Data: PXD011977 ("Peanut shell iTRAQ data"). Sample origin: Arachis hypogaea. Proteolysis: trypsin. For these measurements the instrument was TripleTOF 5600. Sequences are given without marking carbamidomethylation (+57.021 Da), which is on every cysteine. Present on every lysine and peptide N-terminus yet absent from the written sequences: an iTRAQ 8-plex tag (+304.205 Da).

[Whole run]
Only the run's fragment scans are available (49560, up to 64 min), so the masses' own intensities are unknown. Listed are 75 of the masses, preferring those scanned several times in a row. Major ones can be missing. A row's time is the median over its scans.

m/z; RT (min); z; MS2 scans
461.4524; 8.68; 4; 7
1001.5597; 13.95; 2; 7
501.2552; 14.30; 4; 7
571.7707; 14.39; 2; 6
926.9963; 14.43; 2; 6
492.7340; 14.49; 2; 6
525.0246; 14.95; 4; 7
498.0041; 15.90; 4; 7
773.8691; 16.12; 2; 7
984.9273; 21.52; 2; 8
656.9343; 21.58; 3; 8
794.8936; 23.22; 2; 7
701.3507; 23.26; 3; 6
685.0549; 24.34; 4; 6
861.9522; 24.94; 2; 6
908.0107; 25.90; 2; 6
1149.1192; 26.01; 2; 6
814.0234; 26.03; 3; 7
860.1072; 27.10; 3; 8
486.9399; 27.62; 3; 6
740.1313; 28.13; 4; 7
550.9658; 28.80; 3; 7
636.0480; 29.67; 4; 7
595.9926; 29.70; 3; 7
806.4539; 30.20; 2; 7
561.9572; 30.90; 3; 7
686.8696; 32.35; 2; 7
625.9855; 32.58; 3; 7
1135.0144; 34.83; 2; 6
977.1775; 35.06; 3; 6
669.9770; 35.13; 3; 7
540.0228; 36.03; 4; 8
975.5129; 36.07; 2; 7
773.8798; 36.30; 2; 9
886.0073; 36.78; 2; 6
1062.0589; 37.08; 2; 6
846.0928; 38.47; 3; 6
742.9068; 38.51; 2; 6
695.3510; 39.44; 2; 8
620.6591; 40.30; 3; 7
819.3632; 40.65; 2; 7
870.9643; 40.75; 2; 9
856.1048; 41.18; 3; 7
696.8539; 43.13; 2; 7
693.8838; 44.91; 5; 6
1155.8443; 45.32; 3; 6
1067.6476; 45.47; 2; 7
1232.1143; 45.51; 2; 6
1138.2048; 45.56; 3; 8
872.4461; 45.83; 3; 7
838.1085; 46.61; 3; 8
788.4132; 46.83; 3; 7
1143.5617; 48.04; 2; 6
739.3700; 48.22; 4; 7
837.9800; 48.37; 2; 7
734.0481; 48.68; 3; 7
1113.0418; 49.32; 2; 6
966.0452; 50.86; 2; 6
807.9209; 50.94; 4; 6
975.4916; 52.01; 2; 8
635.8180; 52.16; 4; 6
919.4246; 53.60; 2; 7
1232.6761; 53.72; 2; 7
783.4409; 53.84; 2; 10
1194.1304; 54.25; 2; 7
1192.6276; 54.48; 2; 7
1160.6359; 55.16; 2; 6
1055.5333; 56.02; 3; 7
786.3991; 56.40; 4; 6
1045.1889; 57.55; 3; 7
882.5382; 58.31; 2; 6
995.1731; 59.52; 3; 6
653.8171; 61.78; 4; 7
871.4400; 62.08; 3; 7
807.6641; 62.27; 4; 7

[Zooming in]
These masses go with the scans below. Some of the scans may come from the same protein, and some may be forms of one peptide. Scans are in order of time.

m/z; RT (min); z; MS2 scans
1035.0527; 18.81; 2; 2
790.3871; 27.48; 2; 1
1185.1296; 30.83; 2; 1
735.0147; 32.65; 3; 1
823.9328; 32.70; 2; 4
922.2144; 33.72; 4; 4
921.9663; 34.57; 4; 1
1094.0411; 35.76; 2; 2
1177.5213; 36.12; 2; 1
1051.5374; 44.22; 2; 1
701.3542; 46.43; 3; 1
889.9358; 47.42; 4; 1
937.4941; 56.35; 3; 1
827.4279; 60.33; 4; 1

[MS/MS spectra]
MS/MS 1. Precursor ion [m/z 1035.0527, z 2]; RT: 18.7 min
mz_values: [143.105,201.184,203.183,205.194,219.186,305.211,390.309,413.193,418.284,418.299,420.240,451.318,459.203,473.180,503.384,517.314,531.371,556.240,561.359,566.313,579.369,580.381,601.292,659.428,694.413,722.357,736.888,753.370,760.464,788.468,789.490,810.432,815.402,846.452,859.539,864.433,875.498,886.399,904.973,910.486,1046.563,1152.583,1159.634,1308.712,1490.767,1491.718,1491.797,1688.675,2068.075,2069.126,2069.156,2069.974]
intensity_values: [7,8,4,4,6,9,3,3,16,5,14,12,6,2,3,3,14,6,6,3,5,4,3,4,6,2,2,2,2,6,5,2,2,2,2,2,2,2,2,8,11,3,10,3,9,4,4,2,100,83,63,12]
Peptide: LIQEEELSEDQK
Match confidence: 99%
Protein: Protein HEAT INTOLERANT 4-like (Ahy_B03g063484, A0A444ZXA3)
Fragment annotation: y(1) = 451.318, y(2) = 579.369, y(3) = 694.413, y(5) = 910.486, y(7) = 1152.583, b(1) = 418.299, b(2) = 531.371, b(3) = 659.428, b(4) = 788.468, b(6) = 1046.563, b(7) = 1159.634, b(10) = 1490.767, y(2)-H2O = 561.359, a(1) = 390.309, a(2) = 503.384, parent = 2069.126, whole tag = 305.211

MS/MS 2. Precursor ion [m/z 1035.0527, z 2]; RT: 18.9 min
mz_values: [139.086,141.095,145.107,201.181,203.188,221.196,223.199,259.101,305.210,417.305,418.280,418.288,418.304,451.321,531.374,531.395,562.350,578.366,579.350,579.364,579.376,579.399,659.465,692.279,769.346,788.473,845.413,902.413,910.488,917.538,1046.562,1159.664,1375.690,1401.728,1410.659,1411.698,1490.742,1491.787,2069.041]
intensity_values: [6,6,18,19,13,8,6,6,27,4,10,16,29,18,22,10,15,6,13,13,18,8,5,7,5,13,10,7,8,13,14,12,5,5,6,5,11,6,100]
The same precursor as scan 1 and at about the same time. The peaks in common include scan 1's b(1), b(2), b(4), b(6), b(10), y(1), y(2) and y(5).
Peptide: LIQEEELSEDQK
Match confidence: 99%
Protein: Protein HEAT INTOLERANT 4-like (Ahy_B03g063484, A0A444ZXA3)
Fragment annotation: y(1) = 451.321, y(2) = 579.376, y(5) = 910.488, y(9) = 1410.659, b(1) = 418.304, b(2) = 531.374, b(3) = 659.465, b(4) = 788.473, b(5) = 917.538, b(6) = 1046.562, b(7) = 1159.664, b(9) = 1375.690, b(10) = 1490.742, y(2)-NH3 = 562.350, whole tag = 305.210

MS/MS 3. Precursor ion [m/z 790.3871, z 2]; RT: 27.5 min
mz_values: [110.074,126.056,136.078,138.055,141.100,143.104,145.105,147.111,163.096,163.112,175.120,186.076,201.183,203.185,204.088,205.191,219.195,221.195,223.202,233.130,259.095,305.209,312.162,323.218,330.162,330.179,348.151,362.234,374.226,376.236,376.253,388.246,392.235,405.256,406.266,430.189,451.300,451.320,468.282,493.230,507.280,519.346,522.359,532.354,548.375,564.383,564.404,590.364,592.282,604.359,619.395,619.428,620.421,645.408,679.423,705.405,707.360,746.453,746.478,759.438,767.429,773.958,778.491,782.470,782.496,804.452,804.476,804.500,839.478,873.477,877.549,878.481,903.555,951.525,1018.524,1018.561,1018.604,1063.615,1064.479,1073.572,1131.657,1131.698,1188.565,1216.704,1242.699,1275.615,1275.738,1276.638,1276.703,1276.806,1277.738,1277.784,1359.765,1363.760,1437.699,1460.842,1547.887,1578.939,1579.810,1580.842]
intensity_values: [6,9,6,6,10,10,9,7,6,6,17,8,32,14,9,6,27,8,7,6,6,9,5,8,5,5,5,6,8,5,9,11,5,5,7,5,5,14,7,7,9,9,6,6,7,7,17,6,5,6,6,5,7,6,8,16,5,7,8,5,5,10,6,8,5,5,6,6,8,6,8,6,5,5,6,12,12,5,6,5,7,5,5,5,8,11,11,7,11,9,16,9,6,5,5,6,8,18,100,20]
Peptide: SDAEVEELLDR
Match confidence: 75%
Protein: Uncharacterized protein (Ahy_B03g068340, A0A445A9S9), if the peptide is right
Fragment annotation: y(1) = 175.120, y(7) = 873.477, y(9) = 1073.572, y(10) = 1188.565, b(1) = 392.235, b(2) = 507.280, b(4) = 707.360, b(7) = 1064.479, y(8)-NH3++ = 493.230, parent = 1579.810

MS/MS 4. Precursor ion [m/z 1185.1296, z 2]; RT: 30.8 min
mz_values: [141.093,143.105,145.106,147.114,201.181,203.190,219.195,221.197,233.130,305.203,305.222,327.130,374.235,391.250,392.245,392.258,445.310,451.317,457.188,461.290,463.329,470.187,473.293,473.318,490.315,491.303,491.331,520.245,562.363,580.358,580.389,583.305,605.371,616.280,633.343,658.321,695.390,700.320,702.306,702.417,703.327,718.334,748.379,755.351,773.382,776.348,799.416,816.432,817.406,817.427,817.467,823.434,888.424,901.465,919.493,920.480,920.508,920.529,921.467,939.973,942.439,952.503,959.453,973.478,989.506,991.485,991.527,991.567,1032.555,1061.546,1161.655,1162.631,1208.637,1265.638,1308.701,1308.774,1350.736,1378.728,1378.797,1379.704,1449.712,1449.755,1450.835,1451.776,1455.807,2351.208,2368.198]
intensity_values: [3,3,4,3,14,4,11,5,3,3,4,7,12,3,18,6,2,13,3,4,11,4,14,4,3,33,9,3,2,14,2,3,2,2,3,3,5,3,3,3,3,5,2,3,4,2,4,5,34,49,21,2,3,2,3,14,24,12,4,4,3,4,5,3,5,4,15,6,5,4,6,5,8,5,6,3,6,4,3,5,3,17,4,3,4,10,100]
Peptide: SVPNDPFFGIAPQDEK
Match confidence: 99%
Protein: Glucosidase 2 subunit beta (Ahy_B04g070545, A0A444ZHJ4)
Fragment annotation: y(1) = 451.317, y(2) = 580.358, y(3) = 695.390, y(4) = 823.434, y(5) = 920.508, y(6) = 991.527, y(8) = 1161.655, y(9) = 1308.701, y(10) = 1455.807, y(14)++ = 939.973, y(15)++ = 989.506, b(1) = 392.245, b(2) = 491.303, b(4) = 702.417, b(5) = 817.427, b(7) = 1061.546, b(8) = 1208.637, b(9) = 1265.638, b(10) = 1378.728, b(11) = 1449.755, b(2)-H2O = 473.293, b(5)-H2O = 799.416, a(10) = 1350.736, int(PND) = 327.130, int(PQDE) = 470.187, int(PFFGIA) = 633.343

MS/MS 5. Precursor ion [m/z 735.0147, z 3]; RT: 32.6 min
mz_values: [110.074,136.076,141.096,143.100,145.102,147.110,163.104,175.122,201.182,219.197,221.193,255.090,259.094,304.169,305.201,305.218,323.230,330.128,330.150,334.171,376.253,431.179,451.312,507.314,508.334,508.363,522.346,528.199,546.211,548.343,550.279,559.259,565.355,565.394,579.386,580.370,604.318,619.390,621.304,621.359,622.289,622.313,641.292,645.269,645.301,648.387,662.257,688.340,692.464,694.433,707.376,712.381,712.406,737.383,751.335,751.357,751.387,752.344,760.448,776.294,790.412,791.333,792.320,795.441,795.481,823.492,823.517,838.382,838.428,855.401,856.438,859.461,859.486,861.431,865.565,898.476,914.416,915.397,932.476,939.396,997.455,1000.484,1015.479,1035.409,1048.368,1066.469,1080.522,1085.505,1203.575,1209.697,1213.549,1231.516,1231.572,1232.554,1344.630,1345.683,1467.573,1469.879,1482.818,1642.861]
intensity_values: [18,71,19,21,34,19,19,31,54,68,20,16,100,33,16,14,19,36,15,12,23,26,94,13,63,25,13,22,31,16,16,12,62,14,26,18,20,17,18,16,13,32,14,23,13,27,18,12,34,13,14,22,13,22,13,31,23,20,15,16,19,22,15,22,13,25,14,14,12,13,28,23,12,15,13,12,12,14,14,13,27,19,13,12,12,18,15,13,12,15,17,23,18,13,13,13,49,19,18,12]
Peptide: AMDEYTSEIFM[Oxidation]GGK
Match confidence: 99%
Protein: inositol-3-phosphate synthase (Ahy_A03g011898, A0A444ZX63)
Fragment annotation: y(1) = 451.312, y(2) = 508.334, y(3) = 565.355, y(4) = 712.406, y(5) = 859.461, b(1) = 376.253, b(3) = 622.313, b(4) = 751.357, b(5) = 914.416, b(6) = 1015.479, b(8) = 1231.572, b(9) = 1344.630, y(3)-NH3 = 548.343, y(4)-CH4SO = 648.387, b(3)-H2O = 604.318, b(6)-H2O = 997.455, b(8)-H2O = 1213.549, imm. Y = 136.076

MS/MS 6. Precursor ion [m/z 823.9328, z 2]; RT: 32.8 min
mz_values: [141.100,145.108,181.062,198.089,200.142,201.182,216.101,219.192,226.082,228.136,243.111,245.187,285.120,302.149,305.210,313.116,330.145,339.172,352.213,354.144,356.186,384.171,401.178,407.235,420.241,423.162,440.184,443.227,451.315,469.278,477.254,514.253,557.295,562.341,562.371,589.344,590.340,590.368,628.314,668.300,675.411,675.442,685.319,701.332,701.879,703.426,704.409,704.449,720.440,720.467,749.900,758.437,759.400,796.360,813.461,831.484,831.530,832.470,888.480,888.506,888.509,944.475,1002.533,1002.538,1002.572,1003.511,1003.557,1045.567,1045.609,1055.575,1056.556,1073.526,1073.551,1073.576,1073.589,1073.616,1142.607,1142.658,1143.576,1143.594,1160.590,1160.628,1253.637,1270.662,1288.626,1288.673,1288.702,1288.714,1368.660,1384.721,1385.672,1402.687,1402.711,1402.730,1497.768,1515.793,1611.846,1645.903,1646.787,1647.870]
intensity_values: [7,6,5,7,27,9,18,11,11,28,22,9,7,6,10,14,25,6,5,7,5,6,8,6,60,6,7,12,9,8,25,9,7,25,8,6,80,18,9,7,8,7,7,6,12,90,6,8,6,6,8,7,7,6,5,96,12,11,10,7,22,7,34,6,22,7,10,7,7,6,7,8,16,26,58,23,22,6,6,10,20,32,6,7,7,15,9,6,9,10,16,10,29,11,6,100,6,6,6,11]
Peptide: DGLLQGNASQNLI
Match confidence: 99%
Protein: Band 7 domain-containing protein (Ahy_B10g105435, A0A444X7Z1)
Fragment annotation: y(2) = 245.187, y(7) = 759.400, y(9) = 944.475, b(1) = 420.241, b(2) = 477.254, b(3) = 590.340, b(4) = 703.426, b(5) = 831.484, b(6) = 888.509, b(7) = 1002.538, b(8) = 1073.589, b(9) = 1160.628, b(10) = 1288.673, b(11) = 1402.730, b(12) = 1515.793, y(4)-H2O = 469.278, y(5)-NH3 = 557.295, y(6)-NH3 = 628.314, b(5)-H2O = 813.461, b(8)-H2O = 1055.575, b(8)-NH3 = 1056.556, b(9)-H2O = 1142.607, b(9)-NH3 = 1143.594, b(10)-H2O = 1270.662, b(11)-H2O = 1384.721, b(11)-NH3 = 1385.672, b(12)-H2O = 1497.768, a(3) = 562.341, int(SQ-H2O) = 198.089, int(NL-CO) = 200.142, int(SQ) = 216.101, int(NL) = 228.136, int(QN) = 243.111, int(SQN) = 330.145, int(QNL) = 356.186, int(NASQ) = 401.178, int(SQNL) = 443.227, whole tag = 305.210

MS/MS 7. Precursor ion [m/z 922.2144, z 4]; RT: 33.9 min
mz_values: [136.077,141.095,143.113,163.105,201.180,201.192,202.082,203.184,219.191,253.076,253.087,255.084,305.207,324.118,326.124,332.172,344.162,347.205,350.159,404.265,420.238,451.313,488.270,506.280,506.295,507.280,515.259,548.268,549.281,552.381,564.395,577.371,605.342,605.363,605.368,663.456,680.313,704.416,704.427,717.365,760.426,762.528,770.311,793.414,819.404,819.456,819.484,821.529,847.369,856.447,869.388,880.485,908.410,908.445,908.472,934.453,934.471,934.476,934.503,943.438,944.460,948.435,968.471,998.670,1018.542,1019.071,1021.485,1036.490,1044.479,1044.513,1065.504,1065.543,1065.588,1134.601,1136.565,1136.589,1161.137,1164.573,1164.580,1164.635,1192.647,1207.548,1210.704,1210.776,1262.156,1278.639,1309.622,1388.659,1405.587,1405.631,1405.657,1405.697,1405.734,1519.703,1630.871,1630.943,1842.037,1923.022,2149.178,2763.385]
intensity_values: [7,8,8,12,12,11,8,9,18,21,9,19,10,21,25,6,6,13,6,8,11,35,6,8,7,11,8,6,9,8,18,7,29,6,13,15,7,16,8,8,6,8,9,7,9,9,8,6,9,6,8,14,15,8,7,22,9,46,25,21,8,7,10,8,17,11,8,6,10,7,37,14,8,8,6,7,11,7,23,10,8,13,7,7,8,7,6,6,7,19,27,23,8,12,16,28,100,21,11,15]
Peptide: SNVVDDMVNSN[Deamidated]GILYEPGEHPDHVVVIK
Match confidence: 70%
Lower-ranked matches: SNVVDDMVNSNGILYEPGEHPDHVVVIK at M+1 - 20%
The 1 Da shift has two readings: isotope or deamidation.
Protein: inositol-3-phosphate synthase (Ahy_A03g011898, A0A444ZX63)
Fragment annotation (top candidate): y(1) = 451.313, y(2) = 564.395, y(3) = 663.456, y(4) = 762.528, y(6) = 998.670, y(8) = 1210.776, y(8)+++ = 404.265, y(12) = 1630.943, y(13)++ = 880.485, y(14) = 1923.022, y(15)++ = 1018.542, y(16) = 2149.178, y(18)++ = 1161.137, b(2) = 506.295, b(3) = 605.363, b(4) = 704.427, b(5) = 819.456, b(6) = 934.476, b(7) = 1065.504, b(8) = 1164.580, b(9) = 1278.639, b(2)-H2O = 488.270, b(12)-H2O = 1519.703, a(3) = 577.371, a(8) = 1136.589, imm. Y = 136.077

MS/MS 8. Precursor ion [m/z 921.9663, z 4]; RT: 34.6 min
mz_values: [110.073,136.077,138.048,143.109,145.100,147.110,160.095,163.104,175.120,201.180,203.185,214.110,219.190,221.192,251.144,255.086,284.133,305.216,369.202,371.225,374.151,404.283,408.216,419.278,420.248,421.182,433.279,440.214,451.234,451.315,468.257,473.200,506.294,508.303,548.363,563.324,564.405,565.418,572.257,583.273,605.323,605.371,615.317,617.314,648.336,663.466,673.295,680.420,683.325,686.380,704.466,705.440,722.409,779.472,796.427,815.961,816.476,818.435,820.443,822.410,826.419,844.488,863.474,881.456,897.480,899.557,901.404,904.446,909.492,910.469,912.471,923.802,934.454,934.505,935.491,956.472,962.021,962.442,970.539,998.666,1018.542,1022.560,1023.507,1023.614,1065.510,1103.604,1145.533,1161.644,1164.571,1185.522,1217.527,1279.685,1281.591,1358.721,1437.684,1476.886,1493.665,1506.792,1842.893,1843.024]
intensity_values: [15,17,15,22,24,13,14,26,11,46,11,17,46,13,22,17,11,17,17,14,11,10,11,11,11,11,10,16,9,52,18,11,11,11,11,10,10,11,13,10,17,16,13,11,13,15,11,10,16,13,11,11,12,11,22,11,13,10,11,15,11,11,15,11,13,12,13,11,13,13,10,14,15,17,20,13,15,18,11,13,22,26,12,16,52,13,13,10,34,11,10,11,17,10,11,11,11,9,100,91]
Peptide: SNVVDDMVNSNGILYEPGEHPDHVVVIK
Match confidence: 99%
Protein: inositol-3-phosphate synthase (Ahy_A03g011898, A0A444ZX63)
Fragment annotation: y(1) = 451.315, y(2) = 564.405, y(3) = 663.466, y(6) = 998.666, y(10) = 1476.886, y(12)++ = 815.961, y(14)++ = 962.021, y(15)++ = 1018.542, y(17)++ = 1103.604, b(2) = 506.294, b(3) = 605.371, b(6) = 934.454, b(7) = 1065.510, b(8) = 1164.571, y(7)-H2O++ = 548.363, imm. H = 110.073, imm. Y = 136.077, whole tag = 305.216, y(12)++ M+1 = 816.476

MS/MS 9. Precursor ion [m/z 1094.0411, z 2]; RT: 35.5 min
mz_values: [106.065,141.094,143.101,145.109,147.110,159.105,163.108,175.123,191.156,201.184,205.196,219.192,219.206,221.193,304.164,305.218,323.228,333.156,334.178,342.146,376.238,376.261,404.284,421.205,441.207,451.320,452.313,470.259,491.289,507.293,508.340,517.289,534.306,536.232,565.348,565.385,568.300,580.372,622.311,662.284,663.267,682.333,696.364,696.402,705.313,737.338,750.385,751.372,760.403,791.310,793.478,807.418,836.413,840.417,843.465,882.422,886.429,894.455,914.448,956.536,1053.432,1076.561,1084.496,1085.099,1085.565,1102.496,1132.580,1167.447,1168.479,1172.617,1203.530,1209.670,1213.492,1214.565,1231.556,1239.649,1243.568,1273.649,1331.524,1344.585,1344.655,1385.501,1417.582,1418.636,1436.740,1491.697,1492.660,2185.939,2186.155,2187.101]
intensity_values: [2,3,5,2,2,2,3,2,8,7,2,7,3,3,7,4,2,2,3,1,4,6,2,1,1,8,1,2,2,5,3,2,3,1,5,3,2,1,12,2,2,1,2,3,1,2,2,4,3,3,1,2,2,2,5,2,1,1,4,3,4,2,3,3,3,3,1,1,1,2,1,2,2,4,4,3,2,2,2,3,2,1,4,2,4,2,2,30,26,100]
Compared with scan 5, the neutral mass is about 15.95 Da lighter. The peaks in common include scan 5's b(1), b(3), b(4), b(8), b(9), y(1), y(2) and y(3).
Peptide: AMDEYTSEIFMGGK
Match confidence: 99%
Protein: inositol-3-phosphate synthase (Ahy_A03g011898, A0A444ZX63)
Fragment annotation: y(1) = 451.320, y(2) = 508.340, y(3) = 565.348, y(4) = 696.402, y(5) = 843.465, y(6) = 956.536, y(7) = 1085.565, y(8) = 1172.617, y(9) = 1273.649, y(10) = 1436.740, b(1) = 376.261, b(2) = 507.293, b(3) = 622.311, b(4) = 751.372, b(5) = 914.448, b(7) = 1102.496, b(8) = 1231.556, b(9) = 1344.655, b(10) = 1491.697, y(7)-H2O++ = 534.306, b(7)-H2O = 1084.496, b(8)-H2O = 1213.492, a(5) = 886.429, parent = 2187.101, whole tag = 305.218

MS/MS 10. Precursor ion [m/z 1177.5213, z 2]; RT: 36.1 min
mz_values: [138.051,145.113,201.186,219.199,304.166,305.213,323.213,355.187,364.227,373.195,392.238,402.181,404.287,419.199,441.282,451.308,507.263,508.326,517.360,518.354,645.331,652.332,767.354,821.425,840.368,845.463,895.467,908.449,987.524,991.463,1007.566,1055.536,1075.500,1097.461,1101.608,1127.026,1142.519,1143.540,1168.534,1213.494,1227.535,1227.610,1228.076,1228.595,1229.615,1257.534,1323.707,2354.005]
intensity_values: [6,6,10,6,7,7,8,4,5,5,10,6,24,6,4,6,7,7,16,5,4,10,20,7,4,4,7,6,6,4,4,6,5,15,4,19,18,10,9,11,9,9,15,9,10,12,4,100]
Peptide: SMEDQSDDSFSGWAANFR
Match confidence: 99%
Protein: DUF7815 domain-containing protein (Ahy_B03g062658, A0A444ZVE1)
Fragment annotation: y(4) = 507.263, y(7) = 821.425, y(8) = 908.449, y(9) = 1055.536, y(10) = 1142.519, y(11) = 1257.534, b(1) = 392.238, b(3) = 652.332, b(4) = 767.354, b(7) = 1097.461, y(3)-NH3 = 419.199, parent-H2O++ = 1168.534, parent = 2354.005, int(SGWA) = 402.181, whole tag = 305.213, y(10) M+1 = 1143.540

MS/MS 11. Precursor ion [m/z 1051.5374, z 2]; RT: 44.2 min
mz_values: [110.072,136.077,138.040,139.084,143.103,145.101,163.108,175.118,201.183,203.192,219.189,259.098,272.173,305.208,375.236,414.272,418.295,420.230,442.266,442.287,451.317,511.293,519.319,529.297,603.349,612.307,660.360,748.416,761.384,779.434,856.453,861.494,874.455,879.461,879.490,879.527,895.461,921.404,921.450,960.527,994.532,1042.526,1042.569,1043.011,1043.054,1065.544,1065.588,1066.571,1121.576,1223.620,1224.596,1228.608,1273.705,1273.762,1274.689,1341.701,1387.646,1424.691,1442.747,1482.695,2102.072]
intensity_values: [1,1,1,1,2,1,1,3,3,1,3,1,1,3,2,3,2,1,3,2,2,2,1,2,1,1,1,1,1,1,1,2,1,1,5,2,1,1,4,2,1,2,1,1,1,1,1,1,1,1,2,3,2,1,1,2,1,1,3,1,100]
Peptide: HSMTLYADYIVESLR
Match confidence: 99%
Protein: inorganic diphosphatase (Ahy_B06g082007, A0A444YMT7)
Fragment annotation: y(1) = 175.118, y(3) = 375.236, y(5) = 603.349, y(7) = 879.490, y(8) = 994.532, y(9) = 1065.544, y(10) = 1228.608, y(11) = 1341.701, y(12) = 1442.747, b(1) = 442.266, b(2) = 529.297, b(3) = 660.360, b(4) = 761.384, b(5) = 874.455, b(8) = 1223.620, b(8)++ = 612.307, y(7)-H2O = 861.494, y(12)-H2O = 1424.691, b(2)-H2O = 511.293, b(5)-H2O = 856.453, a(1) = 414.272, parent-H2O++ = 1042.526, parent-NH3++ = 1043.054, parent = 2102.072, imm. H = 110.072, imm. Y = 136.077, whole tag = 305.208, parent-H2O++ M+1 = 1043.011

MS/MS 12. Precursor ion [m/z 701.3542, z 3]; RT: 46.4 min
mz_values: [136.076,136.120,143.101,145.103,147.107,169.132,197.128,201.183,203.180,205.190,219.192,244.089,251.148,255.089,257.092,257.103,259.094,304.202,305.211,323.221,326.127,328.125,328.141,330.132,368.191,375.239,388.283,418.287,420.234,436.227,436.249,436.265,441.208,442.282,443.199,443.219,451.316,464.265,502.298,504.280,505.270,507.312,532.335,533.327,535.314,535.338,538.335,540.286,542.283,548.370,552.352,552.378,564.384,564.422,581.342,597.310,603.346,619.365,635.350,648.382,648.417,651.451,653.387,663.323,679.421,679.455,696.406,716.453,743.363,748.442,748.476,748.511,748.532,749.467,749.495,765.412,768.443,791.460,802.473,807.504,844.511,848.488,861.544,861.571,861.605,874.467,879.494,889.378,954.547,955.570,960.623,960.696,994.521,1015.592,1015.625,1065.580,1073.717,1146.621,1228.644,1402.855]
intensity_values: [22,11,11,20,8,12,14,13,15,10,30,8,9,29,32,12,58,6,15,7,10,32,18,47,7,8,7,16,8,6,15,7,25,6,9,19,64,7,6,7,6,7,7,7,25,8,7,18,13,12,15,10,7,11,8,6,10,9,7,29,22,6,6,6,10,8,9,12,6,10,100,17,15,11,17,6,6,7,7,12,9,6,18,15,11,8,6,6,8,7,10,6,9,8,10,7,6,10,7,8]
Same neutral mass as scan 11, at another charge, but 2 min later. The peaks in common include scan 11's b(5), y(3), y(5), y(7) and y(8).
Peptide: HSMTLYADYIVESLR
Match confidence: 90%
Protein: inorganic diphosphatase (Ahy_B06g082007, A0A444YMT7)
Fragment annotation: y(3) = 375.239, y(4) = 504.280, y(5) = 603.346, y(6) = 716.453, y(7) = 879.494, y(8) = 994.521, y(9) = 1065.580, y(10) = 1228.644, b(1) = 442.282, b(5) = 874.467, b(4)-H2O = 743.363, imm. Y = 136.076, whole tag = 305.211

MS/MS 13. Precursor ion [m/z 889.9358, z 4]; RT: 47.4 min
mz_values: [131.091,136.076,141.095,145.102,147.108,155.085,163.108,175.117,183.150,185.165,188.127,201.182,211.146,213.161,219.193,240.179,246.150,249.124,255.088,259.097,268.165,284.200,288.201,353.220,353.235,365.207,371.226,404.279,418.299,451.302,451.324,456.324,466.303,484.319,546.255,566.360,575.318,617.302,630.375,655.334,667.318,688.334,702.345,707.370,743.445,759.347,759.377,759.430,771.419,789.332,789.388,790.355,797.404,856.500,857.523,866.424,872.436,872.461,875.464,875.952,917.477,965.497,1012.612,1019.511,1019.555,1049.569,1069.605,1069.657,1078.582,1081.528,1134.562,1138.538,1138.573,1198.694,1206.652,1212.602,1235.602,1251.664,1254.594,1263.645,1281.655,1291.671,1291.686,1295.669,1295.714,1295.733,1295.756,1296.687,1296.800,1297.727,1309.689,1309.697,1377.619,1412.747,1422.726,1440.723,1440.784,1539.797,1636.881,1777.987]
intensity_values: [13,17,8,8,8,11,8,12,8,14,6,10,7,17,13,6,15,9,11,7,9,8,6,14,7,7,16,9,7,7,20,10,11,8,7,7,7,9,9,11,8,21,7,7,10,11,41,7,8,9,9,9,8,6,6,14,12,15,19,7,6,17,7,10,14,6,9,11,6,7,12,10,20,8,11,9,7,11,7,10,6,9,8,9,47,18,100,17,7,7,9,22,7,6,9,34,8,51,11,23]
Peptide: QLRPYMESMVPLPGIYDQDFIAANQEAR
Match confidence: 99%
Protein: a variant or close relative of inositol-3-phosphate synthase (Ahy_A03g011898, A0A444ZX63)
Fragment annotation: y(1) = 175.117, y(2) = 246.150, y(5) = 617.302, y(6) = 688.334, y(7) = 759.377, y(8) = 872.461, y(9) = 1019.511, y(10) = 1134.562, y(12) = 1377.619, b(8) = 1309.689, b(8)++ = 655.334, b(9) = 1440.723, b(10) = 1539.797, b(11) = 1636.881, b(12)++ = 875.464, b(8)-H2O = 1291.671, b(9)-H2O = 1422.726, a(9) = 1412.747, int(LPG) = 268.165, int(PGIYD) = 546.255, imm. Y = 136.076, b(12)++ M+1 = 875.952
Probably co-isolated: FGNQDVIAGVILGTGTNAAYVER, charge 3, m/z 890.46; its peaks: b(5) = 866.424, b(6) = 965.497, b(7) = 1078.582, y(10) = 1081.528, y(11) = 1138.538, b(9) = 1206.652

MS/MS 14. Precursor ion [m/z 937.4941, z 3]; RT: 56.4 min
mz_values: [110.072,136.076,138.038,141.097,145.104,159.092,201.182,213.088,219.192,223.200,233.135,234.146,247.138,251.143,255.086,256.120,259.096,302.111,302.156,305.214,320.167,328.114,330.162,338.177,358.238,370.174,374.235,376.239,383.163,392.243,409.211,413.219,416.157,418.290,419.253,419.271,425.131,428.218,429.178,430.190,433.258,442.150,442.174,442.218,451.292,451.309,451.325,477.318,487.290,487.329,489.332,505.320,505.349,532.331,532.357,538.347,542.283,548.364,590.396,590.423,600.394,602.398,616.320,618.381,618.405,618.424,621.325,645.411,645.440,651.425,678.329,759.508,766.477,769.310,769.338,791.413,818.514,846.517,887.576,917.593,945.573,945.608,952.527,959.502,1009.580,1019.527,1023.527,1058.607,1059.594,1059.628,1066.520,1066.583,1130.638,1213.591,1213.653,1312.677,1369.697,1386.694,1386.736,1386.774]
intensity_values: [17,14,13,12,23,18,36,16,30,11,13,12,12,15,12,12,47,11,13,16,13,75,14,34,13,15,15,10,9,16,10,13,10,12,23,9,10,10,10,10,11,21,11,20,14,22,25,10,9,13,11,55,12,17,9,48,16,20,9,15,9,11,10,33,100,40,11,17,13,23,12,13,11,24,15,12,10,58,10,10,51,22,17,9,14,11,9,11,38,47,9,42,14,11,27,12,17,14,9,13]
Peptide: SLLPMVNPDNIVFGGWDISK
Match confidence: 99%
Protein: a variant or close relative of inositol-3-phosphate synthase (Ahy_A03g011898, A0A444ZX63)
Fragment annotation: y(1) = 451.325, y(2) = 538.347, y(3) = 651.425, y(4) = 766.477, y(5) = 952.527, y(6) = 1009.580, y(7) = 1066.583, y(8) = 1213.653, y(9) = 1312.677, b(1) = 392.243, b(2) = 505.320, b(3) = 618.405, b(5) = 846.517, b(6) = 945.573, b(7) = 1059.628, b(2)-H2O = 487.329, b(3)-H2O = 600.394, a(2) = 477.318, a(3) = 590.423, a(5) = 818.514, int(GGWD) = 416.157, int(PMVN) = 442.218, imm. W = 159.092, whole tag = 305.214

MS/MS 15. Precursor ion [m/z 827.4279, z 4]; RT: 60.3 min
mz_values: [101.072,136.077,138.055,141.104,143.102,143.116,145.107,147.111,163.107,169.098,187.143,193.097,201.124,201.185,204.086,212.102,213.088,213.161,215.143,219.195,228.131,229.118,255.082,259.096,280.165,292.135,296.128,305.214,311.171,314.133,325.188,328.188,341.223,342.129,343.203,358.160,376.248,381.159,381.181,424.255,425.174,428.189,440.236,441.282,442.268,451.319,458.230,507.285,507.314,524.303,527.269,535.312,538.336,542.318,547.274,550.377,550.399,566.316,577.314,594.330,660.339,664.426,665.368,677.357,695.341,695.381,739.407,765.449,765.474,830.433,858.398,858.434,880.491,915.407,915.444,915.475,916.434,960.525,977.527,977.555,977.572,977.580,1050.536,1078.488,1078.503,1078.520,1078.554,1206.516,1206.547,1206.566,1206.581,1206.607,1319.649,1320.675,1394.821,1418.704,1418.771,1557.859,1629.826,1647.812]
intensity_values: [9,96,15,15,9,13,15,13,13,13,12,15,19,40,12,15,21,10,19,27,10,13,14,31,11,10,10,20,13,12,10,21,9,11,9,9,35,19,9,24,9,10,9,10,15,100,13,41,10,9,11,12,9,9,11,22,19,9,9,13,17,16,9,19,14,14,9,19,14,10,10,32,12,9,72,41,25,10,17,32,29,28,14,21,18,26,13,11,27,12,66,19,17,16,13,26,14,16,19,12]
Peptide: AMSTYGYQIVQTLIVDIEPDTNVK
Match confidence: 99%
Protein: Band 7 domain-containing protein (Ahy_B10g105435, A0A444X7Z1)
Fragment annotation: y(1) = 451.319, y(2) = 550.377, y(3) = 664.426, y(4) = 765.474, y(5) = 880.491, y(6) = 977.555, b(1) = 376.248, b(2) = 507.285, b(3) = 594.330, b(4) = 695.381, b(5) = 858.434, b(6) = 915.444, b(7) = 1078.520, b(8) = 1206.581, b(9) = 1319.649, b(10) = 1418.704, b(12) = 1647.812, y(6)-NH3 = 960.525, y(11)-NH3++ = 765.449, b(4)-H2O = 677.357, b(12)-H2O = 1629.826, a(3) = 566.316, a(5) = 830.433, int(PDT) = 314.133, int(IVD) = 328.188, int(EPD) = 342.129, int(DIE) = 358.160, int(IVQT) = 442.268, imm. Q = 101.072, imm. Y = 136.077, whole tag = 305.214, b(6) M+1 = 916.434

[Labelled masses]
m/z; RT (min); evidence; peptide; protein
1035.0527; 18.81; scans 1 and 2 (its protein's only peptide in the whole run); LIQEEELSEDQK; Protein HEAT INTOLERANT 4-like (A0A444ZXA3) (rests on one peptide)
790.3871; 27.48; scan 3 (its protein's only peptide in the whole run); SDAEVEELLDR (uncertain); Uncharacterized protein (A0A445A9S9), if the peptide is right (rests on one peptide)
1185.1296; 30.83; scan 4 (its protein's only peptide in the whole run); SVPNDPFFGIAPQDEK; Glucosidase 2 subunit beta (A0A444ZHJ4) (rests on one peptide)
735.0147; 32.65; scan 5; AMDEYTSEIFM[Oxidation]GGK; inositol-3-phosphate synthase (A0A444ZX63)
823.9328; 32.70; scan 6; DGLLQGNASQNLI; Band 7 domain-containing protein (A0A444X7Z1)
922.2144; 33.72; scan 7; SNVVDDMVNSN[Deamidated]GILYEPGEHPDHVVVIK (uncertain); inositol-3-phosphate synthase (A0A444ZX63)
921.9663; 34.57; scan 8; SNVVDDMVNSNGILYEPGEHPDHVVVIK; inositol-3-phosphate synthase (A0A444ZX63)
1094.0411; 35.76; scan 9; AMDEYTSEIFMGGK; inositol-3-phosphate synthase (A0A444ZX63)
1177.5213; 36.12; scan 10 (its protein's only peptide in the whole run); SMEDQSDDSFSGWAANFR; DUF7815 domain-containing protein (A0A444ZVE1) (rests on one peptide)
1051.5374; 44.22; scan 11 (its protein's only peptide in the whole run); HSMTLYADYIVESLR; inorganic diphosphatase (A0A444YMT7) (rests on one peptide)
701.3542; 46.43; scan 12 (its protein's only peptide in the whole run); HSMTLYADYIVESLR; inorganic diphosphatase (A0A444YMT7) (rests on one peptide)
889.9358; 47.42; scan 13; QLRPYMESMVPLPGIYDQDFIAANQEAR; a variant or close relative of inositol-3-phosphate synthase (A0A444ZX63)
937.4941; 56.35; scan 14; SLLPMVNPDNIVFGGWDISK; a variant or close relative of inositol-3-phosphate synthase (A0A444ZX63)
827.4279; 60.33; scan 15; AMSTYGYQIVQTLIVDIEPDTNVK; Band 7 domain-containing protein (A0A444X7Z1)

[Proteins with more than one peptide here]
- Scans 5, 7, 8, 9, 13 and 14: 4 peptides of inositol-3-phosphate synthase (Ahy_A03g011898, A0A444ZX63) or of its close relatives.
- Scans 6 and 15: 2 peptides of Band 7 domain-containing protein (Ahy_B10g105435, A0A444X7Z1). These scans cover residues 135-158 and 276-288 of its 288 residues.